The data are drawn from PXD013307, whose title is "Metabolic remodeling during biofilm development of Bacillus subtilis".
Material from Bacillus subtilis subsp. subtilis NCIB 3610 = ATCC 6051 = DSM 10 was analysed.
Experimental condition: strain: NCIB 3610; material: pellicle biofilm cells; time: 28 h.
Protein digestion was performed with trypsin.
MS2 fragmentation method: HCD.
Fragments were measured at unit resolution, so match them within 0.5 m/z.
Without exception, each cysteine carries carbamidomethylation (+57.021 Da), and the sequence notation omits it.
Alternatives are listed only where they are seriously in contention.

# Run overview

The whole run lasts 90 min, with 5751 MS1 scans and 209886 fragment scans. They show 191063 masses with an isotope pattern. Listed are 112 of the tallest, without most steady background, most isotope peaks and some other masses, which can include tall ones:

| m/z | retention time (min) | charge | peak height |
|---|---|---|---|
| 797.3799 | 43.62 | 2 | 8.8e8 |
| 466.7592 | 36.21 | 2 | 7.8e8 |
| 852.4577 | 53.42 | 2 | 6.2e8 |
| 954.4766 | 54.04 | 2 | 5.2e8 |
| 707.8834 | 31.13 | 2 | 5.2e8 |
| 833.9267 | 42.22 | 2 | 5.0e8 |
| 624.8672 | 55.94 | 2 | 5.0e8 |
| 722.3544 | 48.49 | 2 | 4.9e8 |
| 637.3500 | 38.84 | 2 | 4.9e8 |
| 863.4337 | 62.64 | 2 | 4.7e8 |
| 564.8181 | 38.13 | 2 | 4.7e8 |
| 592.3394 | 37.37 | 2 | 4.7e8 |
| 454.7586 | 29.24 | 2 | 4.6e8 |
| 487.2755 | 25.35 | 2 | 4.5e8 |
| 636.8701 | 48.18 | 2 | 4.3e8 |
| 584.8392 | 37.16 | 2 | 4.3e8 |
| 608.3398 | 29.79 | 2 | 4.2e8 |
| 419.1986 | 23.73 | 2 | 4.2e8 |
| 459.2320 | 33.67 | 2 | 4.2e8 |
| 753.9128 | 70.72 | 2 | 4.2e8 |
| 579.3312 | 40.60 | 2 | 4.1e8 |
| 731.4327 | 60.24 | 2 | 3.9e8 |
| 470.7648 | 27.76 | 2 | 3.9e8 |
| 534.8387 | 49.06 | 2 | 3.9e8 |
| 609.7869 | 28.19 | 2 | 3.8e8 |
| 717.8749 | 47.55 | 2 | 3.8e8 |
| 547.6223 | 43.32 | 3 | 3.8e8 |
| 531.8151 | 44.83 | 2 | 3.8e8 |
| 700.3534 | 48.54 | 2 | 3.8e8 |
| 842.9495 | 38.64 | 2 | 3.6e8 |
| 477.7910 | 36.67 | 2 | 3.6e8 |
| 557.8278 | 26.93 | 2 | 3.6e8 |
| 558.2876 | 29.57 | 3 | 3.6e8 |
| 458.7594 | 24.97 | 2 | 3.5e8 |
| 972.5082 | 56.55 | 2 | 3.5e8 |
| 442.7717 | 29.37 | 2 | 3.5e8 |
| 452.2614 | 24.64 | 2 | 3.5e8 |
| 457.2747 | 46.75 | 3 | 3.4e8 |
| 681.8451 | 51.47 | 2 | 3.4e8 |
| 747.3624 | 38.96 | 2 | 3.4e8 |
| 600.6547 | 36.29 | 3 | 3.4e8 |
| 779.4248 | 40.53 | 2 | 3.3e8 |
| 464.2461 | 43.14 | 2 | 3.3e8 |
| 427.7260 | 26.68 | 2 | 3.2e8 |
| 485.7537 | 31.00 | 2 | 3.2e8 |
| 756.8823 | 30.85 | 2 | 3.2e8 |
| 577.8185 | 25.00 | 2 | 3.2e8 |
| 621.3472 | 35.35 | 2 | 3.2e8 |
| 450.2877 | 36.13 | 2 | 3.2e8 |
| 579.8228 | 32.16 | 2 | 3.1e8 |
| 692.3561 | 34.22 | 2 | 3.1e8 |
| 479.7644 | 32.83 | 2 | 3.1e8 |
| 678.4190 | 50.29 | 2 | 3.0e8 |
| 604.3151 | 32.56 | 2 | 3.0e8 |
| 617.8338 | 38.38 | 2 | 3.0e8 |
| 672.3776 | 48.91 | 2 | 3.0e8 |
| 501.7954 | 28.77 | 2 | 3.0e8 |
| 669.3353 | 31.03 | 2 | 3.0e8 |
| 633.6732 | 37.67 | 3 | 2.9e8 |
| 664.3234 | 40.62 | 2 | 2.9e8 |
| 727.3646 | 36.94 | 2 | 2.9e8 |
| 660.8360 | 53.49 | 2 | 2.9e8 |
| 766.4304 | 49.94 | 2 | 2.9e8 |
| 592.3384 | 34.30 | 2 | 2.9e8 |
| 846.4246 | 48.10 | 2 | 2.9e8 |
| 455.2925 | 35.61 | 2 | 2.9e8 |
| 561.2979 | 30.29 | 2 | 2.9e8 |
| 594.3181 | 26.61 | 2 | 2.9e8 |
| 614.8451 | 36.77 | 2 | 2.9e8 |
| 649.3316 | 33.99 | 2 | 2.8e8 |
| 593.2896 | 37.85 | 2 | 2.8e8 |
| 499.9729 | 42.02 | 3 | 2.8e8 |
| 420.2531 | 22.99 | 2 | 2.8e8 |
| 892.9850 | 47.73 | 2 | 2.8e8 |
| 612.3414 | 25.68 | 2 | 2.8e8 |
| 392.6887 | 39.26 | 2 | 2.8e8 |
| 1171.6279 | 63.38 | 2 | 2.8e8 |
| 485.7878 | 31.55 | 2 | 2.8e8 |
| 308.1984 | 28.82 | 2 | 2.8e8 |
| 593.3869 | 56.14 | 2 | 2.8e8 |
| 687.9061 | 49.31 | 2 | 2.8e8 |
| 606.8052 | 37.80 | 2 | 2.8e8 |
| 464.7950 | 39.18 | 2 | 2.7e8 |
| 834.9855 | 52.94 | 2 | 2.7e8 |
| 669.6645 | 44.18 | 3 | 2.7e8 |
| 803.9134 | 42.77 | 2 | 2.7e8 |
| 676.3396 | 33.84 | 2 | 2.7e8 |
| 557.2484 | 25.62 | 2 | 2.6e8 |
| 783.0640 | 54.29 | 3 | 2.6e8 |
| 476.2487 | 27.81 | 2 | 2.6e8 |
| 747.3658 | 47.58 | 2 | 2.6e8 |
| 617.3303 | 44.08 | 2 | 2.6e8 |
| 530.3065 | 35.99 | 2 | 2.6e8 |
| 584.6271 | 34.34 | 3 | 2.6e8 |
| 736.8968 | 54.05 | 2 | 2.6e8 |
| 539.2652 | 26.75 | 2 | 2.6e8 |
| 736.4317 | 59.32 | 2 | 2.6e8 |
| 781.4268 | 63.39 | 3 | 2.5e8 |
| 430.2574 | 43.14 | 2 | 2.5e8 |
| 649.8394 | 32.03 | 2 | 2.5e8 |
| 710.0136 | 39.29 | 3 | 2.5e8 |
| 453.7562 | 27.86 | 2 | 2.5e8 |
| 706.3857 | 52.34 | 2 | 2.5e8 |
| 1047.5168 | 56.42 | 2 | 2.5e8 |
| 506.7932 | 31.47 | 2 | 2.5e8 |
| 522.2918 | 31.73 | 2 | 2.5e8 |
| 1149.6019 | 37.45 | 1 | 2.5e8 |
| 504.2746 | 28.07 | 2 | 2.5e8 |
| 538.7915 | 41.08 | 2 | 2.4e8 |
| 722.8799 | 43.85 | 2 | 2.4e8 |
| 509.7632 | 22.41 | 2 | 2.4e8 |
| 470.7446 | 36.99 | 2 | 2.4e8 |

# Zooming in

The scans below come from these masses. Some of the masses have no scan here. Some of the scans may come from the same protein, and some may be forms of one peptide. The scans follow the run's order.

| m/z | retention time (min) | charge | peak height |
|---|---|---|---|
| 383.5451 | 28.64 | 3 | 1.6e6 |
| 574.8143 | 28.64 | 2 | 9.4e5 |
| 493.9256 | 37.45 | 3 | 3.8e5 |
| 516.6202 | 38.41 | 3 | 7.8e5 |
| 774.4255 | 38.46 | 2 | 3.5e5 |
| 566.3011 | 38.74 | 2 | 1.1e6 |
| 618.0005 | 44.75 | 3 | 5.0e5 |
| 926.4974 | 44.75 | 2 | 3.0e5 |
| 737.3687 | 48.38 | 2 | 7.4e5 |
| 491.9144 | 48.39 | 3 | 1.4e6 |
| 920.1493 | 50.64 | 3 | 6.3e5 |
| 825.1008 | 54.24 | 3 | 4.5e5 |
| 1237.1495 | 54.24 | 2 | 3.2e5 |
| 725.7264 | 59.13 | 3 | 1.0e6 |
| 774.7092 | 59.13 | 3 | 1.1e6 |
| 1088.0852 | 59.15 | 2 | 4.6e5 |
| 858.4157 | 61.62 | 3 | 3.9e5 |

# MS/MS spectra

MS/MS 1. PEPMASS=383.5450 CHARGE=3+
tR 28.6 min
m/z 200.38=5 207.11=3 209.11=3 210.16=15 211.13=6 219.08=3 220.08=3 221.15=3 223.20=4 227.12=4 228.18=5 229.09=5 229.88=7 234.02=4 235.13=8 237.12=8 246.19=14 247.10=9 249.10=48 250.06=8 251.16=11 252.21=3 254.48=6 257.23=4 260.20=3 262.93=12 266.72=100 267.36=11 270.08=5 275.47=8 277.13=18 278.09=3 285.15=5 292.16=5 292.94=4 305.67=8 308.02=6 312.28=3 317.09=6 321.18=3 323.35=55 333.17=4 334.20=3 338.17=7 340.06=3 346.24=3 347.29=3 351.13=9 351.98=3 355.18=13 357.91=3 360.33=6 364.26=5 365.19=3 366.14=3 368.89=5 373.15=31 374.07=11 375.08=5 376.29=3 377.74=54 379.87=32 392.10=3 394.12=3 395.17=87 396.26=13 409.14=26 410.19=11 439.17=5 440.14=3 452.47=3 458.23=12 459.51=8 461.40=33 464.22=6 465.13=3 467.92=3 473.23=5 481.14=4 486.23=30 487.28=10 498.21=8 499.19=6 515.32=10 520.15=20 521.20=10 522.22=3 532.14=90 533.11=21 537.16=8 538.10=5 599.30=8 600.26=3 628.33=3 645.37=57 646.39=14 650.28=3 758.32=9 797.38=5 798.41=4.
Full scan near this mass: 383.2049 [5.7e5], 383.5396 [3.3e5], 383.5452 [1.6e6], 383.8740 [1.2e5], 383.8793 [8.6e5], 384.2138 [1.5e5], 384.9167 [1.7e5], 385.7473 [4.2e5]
What each peak is:
ion	m/z
b2-H2O	210.16
b2	228.18
y4²⁺	266.72
y5²⁺	323.35
y2	338.17
b3-H2O	373.15
b3-H2O+i	374.07
y6²⁺	379.87
y3	395.17
y3+i	396.26
y7²⁺	461.40
y4	532.14
y4+i	533.11
b5-H2O	599.30
b5-H2O+i	600.26
y5	645.37
y5+i	646.39
y6	758.32
Interpretation: QVYIIHGYR
Estimated confidence: confident, 99%
Protein: Putative hydrolase YdeN (ydeN, P96671)

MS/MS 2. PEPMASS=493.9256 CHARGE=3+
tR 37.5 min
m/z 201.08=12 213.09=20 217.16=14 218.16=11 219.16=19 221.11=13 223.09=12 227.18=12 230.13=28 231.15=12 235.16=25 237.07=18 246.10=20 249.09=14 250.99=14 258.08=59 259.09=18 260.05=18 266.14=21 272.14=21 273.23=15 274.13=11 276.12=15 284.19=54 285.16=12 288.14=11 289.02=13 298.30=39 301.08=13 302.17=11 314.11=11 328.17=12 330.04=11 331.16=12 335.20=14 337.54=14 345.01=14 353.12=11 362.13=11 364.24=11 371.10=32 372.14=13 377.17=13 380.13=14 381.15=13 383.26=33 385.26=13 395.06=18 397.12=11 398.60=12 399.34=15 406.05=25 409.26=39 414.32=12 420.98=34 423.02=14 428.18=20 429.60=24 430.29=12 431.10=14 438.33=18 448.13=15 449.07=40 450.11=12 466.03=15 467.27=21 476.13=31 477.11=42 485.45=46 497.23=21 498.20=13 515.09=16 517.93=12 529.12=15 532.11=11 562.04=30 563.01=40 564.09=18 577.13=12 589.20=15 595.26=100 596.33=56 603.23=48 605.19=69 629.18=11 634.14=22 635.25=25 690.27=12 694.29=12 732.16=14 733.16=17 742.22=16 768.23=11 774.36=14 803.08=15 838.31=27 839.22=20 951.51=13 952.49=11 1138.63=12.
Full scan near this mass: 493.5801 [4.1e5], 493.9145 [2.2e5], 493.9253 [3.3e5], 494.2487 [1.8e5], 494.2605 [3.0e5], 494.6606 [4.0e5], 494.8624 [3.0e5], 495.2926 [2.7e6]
What each peak is:
ion	m/z
b3	272.14
y2	284.19
y5²⁺	298.30
y3	383.26
y9²⁺	476.13
b5	529.12
y5	595.26
y11²⁺	605.19
y6	694.29
y8	838.31
y9	951.51
Interpretation: TGLPCLGSVPDVHK
Estimated confidence: confident, 99%
Protein: Uncharacterized protein YveK (yveK, P71050)

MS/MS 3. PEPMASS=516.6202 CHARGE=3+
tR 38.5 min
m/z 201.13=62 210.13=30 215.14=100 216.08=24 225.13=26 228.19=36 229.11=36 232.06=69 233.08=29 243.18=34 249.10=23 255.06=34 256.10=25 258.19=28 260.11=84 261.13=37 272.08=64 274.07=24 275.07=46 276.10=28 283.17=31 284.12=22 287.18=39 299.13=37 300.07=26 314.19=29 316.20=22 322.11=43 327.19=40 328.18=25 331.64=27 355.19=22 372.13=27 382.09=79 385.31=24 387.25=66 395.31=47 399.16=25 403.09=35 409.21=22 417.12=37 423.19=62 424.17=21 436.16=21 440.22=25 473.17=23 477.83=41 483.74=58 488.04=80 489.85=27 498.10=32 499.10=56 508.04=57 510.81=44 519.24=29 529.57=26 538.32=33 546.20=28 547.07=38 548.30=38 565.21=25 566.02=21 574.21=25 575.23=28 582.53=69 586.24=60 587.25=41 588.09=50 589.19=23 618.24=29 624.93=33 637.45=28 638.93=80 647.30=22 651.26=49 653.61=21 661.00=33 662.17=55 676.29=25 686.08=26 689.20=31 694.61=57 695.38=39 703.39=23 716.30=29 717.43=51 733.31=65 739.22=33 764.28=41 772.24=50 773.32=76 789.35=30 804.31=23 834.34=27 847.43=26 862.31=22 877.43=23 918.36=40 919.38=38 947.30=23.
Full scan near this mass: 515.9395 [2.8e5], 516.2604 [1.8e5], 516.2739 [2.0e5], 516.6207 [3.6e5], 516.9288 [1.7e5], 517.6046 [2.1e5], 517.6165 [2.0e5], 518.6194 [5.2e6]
What each peak is:
ion	m/z
y2-H2O	258.19
b3	272.08
b4	385.31
y3	423.19
y3+i	424.17
y8²⁺	489.85
precursor-H2O³⁺	510.81
y9²⁺	547.07
y10²⁺	582.53
y11²⁺	638.93
y12²⁺	703.39
y13²⁺	739.22
y6	764.28
y7	877.43
Interpretation: AAEIANTLVNKFEK
Estimated confidence: probable, 90%
Protein: Uncharacterized protein YveK (yveK, P71050)

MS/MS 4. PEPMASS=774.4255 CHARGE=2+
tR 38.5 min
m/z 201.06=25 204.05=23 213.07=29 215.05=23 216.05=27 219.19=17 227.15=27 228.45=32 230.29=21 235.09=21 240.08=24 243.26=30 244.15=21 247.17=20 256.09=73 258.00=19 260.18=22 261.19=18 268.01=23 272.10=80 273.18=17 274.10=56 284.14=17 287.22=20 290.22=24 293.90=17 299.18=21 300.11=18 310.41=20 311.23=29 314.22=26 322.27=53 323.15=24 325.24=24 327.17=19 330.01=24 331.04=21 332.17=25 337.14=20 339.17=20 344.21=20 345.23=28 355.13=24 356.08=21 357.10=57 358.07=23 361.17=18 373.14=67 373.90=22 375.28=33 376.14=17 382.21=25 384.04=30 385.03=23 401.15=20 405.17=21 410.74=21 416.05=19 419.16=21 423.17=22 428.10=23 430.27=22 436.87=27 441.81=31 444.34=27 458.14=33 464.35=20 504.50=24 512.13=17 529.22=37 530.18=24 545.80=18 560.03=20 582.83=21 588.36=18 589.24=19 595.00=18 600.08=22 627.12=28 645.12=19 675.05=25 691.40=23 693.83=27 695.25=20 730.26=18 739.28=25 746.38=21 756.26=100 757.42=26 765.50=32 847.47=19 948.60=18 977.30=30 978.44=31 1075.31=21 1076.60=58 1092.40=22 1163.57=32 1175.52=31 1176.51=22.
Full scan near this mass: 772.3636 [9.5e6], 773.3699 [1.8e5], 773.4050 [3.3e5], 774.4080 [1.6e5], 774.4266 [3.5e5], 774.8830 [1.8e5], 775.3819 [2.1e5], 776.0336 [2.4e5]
What each peak is:
ion	m/z
b3	272.10
y3-H2O	405.17
y3	423.17
y6-H2O	746.38
precursor-H2O²⁺	765.50
y8	978.44
y9	1092.40
y10	1163.57
Interpretation: AAEIANTLVNKFEK
Estimated confidence: possible, 55%
Protein: Uncharacterized protein YveK (yveK, P71050), if the peptide is right

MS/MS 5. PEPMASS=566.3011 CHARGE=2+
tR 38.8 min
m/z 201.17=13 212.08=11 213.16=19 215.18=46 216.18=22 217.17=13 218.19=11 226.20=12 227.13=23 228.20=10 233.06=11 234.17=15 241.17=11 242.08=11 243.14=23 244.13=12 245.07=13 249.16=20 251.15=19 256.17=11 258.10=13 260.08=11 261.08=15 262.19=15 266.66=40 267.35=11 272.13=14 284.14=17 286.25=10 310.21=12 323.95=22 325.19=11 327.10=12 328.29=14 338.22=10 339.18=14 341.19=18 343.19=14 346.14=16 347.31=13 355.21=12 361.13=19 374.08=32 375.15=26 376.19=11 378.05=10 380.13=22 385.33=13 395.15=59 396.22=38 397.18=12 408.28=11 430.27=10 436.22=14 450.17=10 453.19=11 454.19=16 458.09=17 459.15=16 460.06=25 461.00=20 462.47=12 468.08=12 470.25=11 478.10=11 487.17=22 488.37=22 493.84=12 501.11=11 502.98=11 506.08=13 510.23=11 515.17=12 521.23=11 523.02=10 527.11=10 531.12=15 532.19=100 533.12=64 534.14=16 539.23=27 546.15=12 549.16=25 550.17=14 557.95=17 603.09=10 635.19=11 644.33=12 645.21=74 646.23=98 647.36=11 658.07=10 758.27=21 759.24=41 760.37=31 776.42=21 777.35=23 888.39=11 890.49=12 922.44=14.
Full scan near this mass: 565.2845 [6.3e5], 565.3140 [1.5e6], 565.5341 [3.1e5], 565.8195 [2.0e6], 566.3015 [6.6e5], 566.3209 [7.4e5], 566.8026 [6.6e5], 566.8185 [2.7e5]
Compared with scan 1, the neutral mass is about 17.03 Da lighter. The peaks in common include that scan's y3, y4, y4²⁺, y5 and y6.
What each peak is:
ion	m/z
y4²⁺	266.66
a3	346.14
b3	374.08
y3	395.15
b4	487.17
y4-NH3	515.17
y4	532.19
y5	645.21
y6	758.27
b7-NH3	777.35
Interpretation: (pyro)-QVYIIHGYR
Estimated confidence: confident, 98%
Protein: Putative hydrolase YdeN (ydeN, P96671)

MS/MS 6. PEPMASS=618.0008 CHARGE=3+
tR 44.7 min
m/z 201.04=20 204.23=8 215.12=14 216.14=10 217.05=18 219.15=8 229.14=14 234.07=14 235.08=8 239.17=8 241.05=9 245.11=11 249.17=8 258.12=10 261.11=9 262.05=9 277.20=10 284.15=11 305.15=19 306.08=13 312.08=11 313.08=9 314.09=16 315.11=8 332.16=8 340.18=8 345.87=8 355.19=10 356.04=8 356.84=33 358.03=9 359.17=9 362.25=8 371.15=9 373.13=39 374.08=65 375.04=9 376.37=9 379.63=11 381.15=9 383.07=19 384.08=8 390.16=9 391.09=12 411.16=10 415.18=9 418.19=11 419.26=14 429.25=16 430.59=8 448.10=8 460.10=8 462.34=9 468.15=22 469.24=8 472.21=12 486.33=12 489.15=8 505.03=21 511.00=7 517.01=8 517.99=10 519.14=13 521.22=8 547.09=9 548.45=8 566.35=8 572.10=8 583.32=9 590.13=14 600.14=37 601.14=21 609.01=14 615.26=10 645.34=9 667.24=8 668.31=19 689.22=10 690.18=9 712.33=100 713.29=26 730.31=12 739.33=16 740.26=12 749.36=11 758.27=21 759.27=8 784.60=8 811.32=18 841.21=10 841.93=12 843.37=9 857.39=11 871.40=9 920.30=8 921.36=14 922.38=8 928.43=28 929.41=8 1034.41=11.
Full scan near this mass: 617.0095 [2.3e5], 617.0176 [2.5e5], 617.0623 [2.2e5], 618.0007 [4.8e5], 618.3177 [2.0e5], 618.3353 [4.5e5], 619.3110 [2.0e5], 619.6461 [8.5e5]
What each peak is:
ion	m/z
y2-NH3	217.05
y2	234.07
b3	284.15
b4	355.19
y6²⁺	356.84
y3	381.15
y4	468.15
y4+i	469.24
b10²⁺	521.22
y5	615.26
b7-H2O	667.24
b7-NH3	668.31
y6	712.33
y6+i	713.29
y13²⁺	749.36
y7	811.32
b9	928.43
b9+i	929.41
Interpretation: AVIASKDDQIVPFSFSK
Estimated confidence: confident, 99%
Protein: Putative hydrolase YdeN (ydeN, P96671)

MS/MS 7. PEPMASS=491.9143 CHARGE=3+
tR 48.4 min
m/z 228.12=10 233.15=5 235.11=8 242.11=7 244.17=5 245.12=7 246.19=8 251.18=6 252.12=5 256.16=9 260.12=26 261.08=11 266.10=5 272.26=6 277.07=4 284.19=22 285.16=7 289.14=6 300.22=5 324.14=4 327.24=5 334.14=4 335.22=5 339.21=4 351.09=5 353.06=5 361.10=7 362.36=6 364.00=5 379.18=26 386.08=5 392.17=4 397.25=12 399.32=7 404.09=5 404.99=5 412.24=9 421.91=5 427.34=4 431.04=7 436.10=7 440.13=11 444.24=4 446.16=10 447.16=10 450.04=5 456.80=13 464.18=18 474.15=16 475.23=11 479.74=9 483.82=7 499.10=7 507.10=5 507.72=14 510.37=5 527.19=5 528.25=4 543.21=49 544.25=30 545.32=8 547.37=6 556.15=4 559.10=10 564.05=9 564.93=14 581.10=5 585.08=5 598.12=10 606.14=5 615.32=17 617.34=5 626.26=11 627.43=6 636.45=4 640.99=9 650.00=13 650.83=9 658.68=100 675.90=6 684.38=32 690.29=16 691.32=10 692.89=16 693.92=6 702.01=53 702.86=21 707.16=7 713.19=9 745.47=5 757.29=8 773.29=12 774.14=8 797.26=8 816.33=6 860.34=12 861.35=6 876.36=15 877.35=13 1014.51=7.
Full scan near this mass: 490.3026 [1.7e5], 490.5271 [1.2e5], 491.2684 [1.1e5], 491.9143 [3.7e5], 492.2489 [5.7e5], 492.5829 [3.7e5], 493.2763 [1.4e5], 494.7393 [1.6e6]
What each peak is:
ion	m/z
b3	246.19
y2	260.12
y3	446.16
y7²⁺	507.72
y4	543.21
b6	598.12
y10²⁺	658.68
y5	690.29
y11²⁺	702.01
y6	876.36
Interpretation: ASSTNHWFPWLK
Estimated confidence: confident, 99%
Protein: Putative hydrolase YdeN (ydeN, P96671)

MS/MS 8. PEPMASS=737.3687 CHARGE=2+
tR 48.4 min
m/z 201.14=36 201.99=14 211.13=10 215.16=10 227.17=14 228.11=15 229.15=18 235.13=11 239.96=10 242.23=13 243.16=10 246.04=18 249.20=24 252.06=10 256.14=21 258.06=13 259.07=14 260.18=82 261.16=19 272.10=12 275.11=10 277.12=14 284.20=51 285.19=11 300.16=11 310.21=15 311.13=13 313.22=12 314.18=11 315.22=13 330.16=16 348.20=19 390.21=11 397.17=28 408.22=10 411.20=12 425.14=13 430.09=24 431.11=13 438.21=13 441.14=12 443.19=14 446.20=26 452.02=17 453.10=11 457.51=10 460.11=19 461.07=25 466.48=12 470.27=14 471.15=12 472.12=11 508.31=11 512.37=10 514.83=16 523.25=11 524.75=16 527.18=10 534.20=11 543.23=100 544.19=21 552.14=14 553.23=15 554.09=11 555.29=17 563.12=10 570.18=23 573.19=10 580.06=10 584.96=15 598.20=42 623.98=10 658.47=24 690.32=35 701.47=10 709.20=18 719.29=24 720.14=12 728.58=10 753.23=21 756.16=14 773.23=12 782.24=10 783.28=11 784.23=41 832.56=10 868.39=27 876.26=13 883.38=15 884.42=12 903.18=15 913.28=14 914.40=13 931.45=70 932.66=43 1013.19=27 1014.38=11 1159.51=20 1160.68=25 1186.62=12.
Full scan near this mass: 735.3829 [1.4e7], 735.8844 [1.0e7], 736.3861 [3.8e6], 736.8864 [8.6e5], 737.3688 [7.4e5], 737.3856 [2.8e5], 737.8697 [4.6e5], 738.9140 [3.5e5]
The same neutral mass as scan 7, in a different charge state and at about the same time. Recurring here: scan 7's b3, b6, y2, y3, y4 and y5.
What each peak is:
ion	m/z
b3-H2O	228.11
b3	246.04
y2	260.18
b5-H2O	443.19
y3	446.20
b5	461.07
y4	543.23
y4+i	544.19
b6	598.20
y5	690.32
precursor-H2O²⁺	728.58
b7	784.23
b8-H2O	913.28
b8	931.45
Interpretation: ASSTNHWFPWLK
Estimated confidence: confident, 99%
Protein: Putative hydrolase YdeN (ydeN, P96671)

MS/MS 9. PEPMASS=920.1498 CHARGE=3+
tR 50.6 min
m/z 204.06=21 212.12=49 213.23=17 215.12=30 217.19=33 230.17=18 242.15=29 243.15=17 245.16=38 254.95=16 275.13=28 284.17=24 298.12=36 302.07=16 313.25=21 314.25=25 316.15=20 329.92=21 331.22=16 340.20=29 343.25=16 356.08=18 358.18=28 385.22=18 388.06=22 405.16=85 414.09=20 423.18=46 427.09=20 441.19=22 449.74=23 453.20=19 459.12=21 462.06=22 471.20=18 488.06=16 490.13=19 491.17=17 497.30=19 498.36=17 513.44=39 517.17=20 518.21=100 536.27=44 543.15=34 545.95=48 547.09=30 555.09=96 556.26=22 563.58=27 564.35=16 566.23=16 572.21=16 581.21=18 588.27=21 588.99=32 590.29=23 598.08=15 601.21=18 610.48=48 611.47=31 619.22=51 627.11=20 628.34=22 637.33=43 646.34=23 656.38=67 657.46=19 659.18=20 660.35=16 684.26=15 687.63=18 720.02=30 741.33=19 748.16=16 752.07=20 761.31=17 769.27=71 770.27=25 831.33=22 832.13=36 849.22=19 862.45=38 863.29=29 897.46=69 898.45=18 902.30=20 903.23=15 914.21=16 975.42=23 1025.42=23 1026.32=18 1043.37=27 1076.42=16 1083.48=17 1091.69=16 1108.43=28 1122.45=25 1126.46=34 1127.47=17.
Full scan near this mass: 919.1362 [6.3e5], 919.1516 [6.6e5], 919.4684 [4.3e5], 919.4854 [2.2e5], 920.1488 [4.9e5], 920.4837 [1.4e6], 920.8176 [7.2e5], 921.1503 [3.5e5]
What each peak is:
ion	m/z
y2	204.06
y3	275.13
b6²⁺	385.22
y4	388.06
b3	414.09
b8²⁺	513.44
y5	517.17
b4	543.15
y11²⁺	610.48
y6	646.34
b5	656.38
b5+i	657.46
b12²⁺	720.02
y7	761.31
b6	769.27
y8	862.45
b7	897.46
b7+i	898.45
precursor-H2O³⁺	914.21
y9	975.42
b8	1025.42
b8+i	1026.32
b9-H2O or y20²⁺	1108.43
y10	1122.45
b9	1126.46
b9+i	1127.47
Interpretation: ERQELLQQTIQATPFITDEELAGK
Estimated confidence: confident, 99%
Protein: Transcription factor FapR (fapR, O34835)

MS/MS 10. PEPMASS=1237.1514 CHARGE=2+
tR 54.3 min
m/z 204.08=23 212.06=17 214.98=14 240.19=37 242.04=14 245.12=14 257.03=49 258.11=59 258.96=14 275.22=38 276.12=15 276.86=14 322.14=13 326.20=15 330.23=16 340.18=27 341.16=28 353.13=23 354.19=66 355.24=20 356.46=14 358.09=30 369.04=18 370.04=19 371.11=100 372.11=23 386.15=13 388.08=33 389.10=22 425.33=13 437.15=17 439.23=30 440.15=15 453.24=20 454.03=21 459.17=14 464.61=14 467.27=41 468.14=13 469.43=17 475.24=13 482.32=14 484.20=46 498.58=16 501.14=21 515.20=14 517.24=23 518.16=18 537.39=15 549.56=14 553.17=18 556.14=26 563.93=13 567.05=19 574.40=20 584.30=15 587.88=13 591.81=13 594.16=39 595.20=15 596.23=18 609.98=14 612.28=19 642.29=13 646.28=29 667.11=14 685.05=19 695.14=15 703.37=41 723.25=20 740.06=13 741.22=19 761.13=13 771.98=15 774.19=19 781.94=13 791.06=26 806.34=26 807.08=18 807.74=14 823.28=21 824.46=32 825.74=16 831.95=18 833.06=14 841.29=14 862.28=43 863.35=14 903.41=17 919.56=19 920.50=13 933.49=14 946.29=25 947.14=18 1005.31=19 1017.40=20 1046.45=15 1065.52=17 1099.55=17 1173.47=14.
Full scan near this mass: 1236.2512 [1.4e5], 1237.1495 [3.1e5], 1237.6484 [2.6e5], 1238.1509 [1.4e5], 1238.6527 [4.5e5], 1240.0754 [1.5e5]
Against scan 9, this peptide measures about 285.14 Da lighter. Recurring here: that scan's y2, y3, y4, y5, y6 and y8. Shifted by that mass: scan 9's b4 to 258.11 (b2 here), b5 to 371.11 (b3 here), b6 to 484.20 (b4 here), b7 to 612.28 (b5 here), b9 to 841.29 (b7 here).
What each peak is:
ion	m/z
y2	204.08
y3-H2O	257.03
b2	258.11
y3	275.22
b3-H2O	353.13
b3-NH3	354.19
b3-NH3+i	355.24
b3	371.11
b3+i	372.11
y4	388.08
b4-NH3	467.27
b4-NH3+i	468.14
b4	484.20
y5	517.24
a5	584.30
b5-H2O	594.16
b5	612.28
y6	646.28
b6-NH3	723.25
b7-H2O	823.28
b7	841.29
y8	862.28
y8+i	863.35
b9-NH3	1065.52
Interpretation: QELLQQTIQATPFITDEELAGK
Estimated confidence: confident, 99%
Protein: Transcription factor FapR (fapR, O34835)

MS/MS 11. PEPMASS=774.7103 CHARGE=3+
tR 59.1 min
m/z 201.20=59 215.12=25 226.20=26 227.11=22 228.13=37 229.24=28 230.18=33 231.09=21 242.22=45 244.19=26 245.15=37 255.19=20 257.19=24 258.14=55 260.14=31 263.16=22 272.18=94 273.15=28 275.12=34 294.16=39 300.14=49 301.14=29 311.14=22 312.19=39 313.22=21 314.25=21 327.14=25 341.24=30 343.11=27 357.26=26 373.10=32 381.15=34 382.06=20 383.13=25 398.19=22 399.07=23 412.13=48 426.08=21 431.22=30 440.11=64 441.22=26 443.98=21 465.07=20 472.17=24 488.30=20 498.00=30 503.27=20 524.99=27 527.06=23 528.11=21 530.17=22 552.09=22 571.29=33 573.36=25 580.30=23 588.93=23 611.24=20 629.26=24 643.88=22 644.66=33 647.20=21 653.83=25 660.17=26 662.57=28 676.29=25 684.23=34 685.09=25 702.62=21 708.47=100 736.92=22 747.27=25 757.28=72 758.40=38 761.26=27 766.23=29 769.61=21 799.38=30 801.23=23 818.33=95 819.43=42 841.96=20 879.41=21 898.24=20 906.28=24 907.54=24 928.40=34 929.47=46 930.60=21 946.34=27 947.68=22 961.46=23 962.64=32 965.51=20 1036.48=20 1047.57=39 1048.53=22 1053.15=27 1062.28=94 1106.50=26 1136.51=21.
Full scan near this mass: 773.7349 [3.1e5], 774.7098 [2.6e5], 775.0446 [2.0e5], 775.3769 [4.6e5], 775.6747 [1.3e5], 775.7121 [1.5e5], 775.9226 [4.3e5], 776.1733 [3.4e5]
What each peak is:
ion	m/z
b2	201.20
y2	275.12
y6²⁺ or b4-H2O	381.15
b4 or y10³⁺	399.07
y3	412.13
y4	527.06
y11²⁺	662.57
y6	761.26
y7	818.33
y7+i	819.43
y14²⁺	841.96
y8	946.34
y16²⁺	962.64
y9	1047.57
y9+i	1048.53
Interpretation: SLPTLQMLDEFTQGSFDHQK
Estimated confidence: confident, 99%
Protein: Putative hydrolase YdeN (ydeN, P96671)

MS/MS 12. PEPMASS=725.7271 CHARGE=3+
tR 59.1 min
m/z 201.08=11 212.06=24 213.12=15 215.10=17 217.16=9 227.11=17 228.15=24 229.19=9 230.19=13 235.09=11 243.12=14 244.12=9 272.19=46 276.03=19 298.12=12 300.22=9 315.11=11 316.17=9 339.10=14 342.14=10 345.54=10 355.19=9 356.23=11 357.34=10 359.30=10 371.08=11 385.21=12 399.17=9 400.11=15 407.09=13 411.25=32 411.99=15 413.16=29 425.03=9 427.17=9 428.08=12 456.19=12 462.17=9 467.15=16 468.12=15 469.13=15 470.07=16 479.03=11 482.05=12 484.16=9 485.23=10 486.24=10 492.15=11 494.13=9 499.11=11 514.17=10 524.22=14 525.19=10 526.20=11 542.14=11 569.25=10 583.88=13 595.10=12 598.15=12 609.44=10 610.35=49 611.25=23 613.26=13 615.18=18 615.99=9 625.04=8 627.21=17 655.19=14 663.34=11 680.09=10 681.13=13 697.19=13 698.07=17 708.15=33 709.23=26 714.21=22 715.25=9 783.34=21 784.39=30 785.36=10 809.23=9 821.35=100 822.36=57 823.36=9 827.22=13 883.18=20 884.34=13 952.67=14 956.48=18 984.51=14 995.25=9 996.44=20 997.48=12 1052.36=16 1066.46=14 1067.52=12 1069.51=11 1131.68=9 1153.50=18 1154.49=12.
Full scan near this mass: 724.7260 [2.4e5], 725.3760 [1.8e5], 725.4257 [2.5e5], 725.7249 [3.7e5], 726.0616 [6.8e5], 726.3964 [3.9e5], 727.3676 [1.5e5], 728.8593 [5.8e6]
What each peak is:
ion	m/z
b2	227.11
y2	272.19
b3	298.12
y3	400.11
y7²⁺	411.25
b4	413.16
b6	569.25
y5	610.35
y5+i	611.25
b15²⁺	783.34
y7	821.35
y7+i	822.36
b18²⁺	952.67
b10	996.44
b10+i	997.48
y9	1066.46
Interpretation: LLADGVQADILNMPNPLQPR
Estimated confidence: confident, 99%
Protein: Putative hydrolase YdeN (ydeN, P96671)

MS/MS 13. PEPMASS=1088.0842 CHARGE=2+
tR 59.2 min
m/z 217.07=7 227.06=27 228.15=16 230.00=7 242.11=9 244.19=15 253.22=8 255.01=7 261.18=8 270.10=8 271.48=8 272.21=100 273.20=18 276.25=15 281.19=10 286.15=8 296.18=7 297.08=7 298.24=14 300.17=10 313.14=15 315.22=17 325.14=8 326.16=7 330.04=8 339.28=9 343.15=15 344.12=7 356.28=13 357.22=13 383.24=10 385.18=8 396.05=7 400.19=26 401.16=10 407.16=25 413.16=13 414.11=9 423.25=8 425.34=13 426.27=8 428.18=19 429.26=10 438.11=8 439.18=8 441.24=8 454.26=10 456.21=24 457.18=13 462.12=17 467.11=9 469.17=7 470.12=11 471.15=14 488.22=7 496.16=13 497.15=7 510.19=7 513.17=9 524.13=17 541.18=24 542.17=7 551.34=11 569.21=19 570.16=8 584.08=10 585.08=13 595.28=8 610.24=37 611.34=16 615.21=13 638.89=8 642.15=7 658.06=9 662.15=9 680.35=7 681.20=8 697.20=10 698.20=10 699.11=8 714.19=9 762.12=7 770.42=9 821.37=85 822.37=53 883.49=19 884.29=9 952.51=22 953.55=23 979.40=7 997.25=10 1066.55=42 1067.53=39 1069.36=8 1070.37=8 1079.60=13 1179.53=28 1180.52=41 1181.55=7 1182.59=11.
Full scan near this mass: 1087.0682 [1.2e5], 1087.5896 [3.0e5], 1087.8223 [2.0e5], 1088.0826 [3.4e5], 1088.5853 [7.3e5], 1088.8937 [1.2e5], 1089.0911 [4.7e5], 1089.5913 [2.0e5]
The same neutral mass as scan 12, in a different charge state and at about the same time. The peaks in common include that scan's b3, b4, b6, y2, y3, y5, y7 and y9.
What each peak is:
ion	m/z
b2	227.06
y2-NH3	255.01
a3	270.10
y2	272.21
b3	298.24
a4	385.18
y3	400.19
y3+i	401.16
b4	413.16
b5	470.12
y4	513.17
a6	541.18
b6-H2O	551.34
b6	569.21
b6+i	570.16
y5	610.24
y5+i	611.34
b7-NH3	680.35
b7	697.20
y7	821.37
y7+i	822.37
b9	883.49
b9+i	884.29
y8	952.51
b10-NH3	979.40
y9	1066.55
y10	1179.53
Interpretation: LLADGVQADILNMPNPLQPR
Estimated confidence: confident, 99%
Protein: Putative hydrolase YdeN (ydeN, P96671)

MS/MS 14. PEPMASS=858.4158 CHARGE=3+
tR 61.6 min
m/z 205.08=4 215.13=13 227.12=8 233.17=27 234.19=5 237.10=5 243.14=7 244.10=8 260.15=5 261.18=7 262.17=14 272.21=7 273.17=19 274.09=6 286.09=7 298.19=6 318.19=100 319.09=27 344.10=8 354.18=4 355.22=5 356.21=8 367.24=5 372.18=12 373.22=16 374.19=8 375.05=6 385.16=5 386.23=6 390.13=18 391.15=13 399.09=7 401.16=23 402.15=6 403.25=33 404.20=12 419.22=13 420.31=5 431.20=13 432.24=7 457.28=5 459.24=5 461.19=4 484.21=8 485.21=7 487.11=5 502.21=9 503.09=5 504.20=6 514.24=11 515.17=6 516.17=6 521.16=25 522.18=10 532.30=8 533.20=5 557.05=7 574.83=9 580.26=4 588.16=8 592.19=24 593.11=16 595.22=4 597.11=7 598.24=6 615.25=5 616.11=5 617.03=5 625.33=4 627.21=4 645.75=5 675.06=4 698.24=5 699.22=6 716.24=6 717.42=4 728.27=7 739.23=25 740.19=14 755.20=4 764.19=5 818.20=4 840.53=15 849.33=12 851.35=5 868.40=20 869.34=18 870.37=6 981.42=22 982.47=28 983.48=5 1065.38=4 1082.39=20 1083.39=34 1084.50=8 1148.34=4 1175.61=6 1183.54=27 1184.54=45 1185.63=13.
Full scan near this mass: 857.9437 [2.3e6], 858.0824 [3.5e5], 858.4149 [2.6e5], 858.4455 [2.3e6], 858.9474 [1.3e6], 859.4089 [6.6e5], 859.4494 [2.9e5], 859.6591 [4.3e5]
What each peak is:
ion	m/z
a2	215.13
b2	243.14
y5²⁺	262.17
b3-H2O	354.18
b3	372.18
a5	588.16
Interpretation: EIEDEKEIEVILSQHEEAMSSK
Estimated confidence: unlikely, 35%
Also possible: FIEIGSSVQSLADAANPFGMYNNK (unlikely, 10%)
Protein: Flagellar biosynthetic protein FliZ (fliZ, P35536), if the peptide is right

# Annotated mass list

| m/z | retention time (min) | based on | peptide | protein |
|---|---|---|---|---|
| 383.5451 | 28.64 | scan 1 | QVYIIHGYR | ydeN |
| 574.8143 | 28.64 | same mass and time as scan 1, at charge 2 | QVYIIHGYR | ydeN |
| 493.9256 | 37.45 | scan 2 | TGLPCLGSVPDVHK | yveK |
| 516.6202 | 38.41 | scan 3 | AAEIANTLVNKFEK | yveK |
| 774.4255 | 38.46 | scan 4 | AAEIANTLVNKFEK (uncertain) | yveK, if the peptide is right |
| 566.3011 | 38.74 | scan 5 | (pyro)-QVYIIHGYR | ydeN |
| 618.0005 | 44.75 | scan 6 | AVIASKDDQIVPFSFSK | ydeN |
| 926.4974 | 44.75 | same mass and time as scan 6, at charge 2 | AVIASKDDQIVPFSFSK | ydeN |
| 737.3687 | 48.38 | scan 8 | ASSTNHWFPWLK | ydeN |
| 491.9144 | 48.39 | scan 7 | ASSTNHWFPWLK | ydeN |
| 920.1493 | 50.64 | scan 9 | ERQELLQQTIQATPFITDEELAGK | fapR |
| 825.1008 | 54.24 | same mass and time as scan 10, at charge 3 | QELLQQTIQATPFITDEELAGK | fapR |
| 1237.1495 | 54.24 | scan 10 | QELLQQTIQATPFITDEELAGK | fapR |
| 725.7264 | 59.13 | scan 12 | LLADGVQADILNMPNPLQPR | ydeN |
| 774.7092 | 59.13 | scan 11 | SLPTLQMLDEFTQGSFDHQK | ydeN |
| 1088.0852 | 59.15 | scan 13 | LLADGVQADILNMPNPLQPR | ydeN |
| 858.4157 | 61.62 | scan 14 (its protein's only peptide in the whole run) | EIEDEKEIEVILSQHEEAMSSK (only a guess) | fliZ, if the peptide is right (rests on one peptide) |

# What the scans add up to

- Scans 1, 5, 6, 7, 8, 11, 12 and 13: 5 peptides of Putative hydrolase YdeN (ydeN, P96671). These scans cover residues 4-24, 27-46, 102-121 and 130-146 of its 190 residues.
- Scans 2 and 3: 2 peptides of Uncharacterized protein YveK (yveK, P71050). These scans cover residues 129-142 and 210-223 of its 234 residues. Scan 4 may belong here too.
- Scans 9 and 10: 2 peptides of Transcription factor FapR (fapR, O34835). These scans cover residues 7-30 of its 188 residues.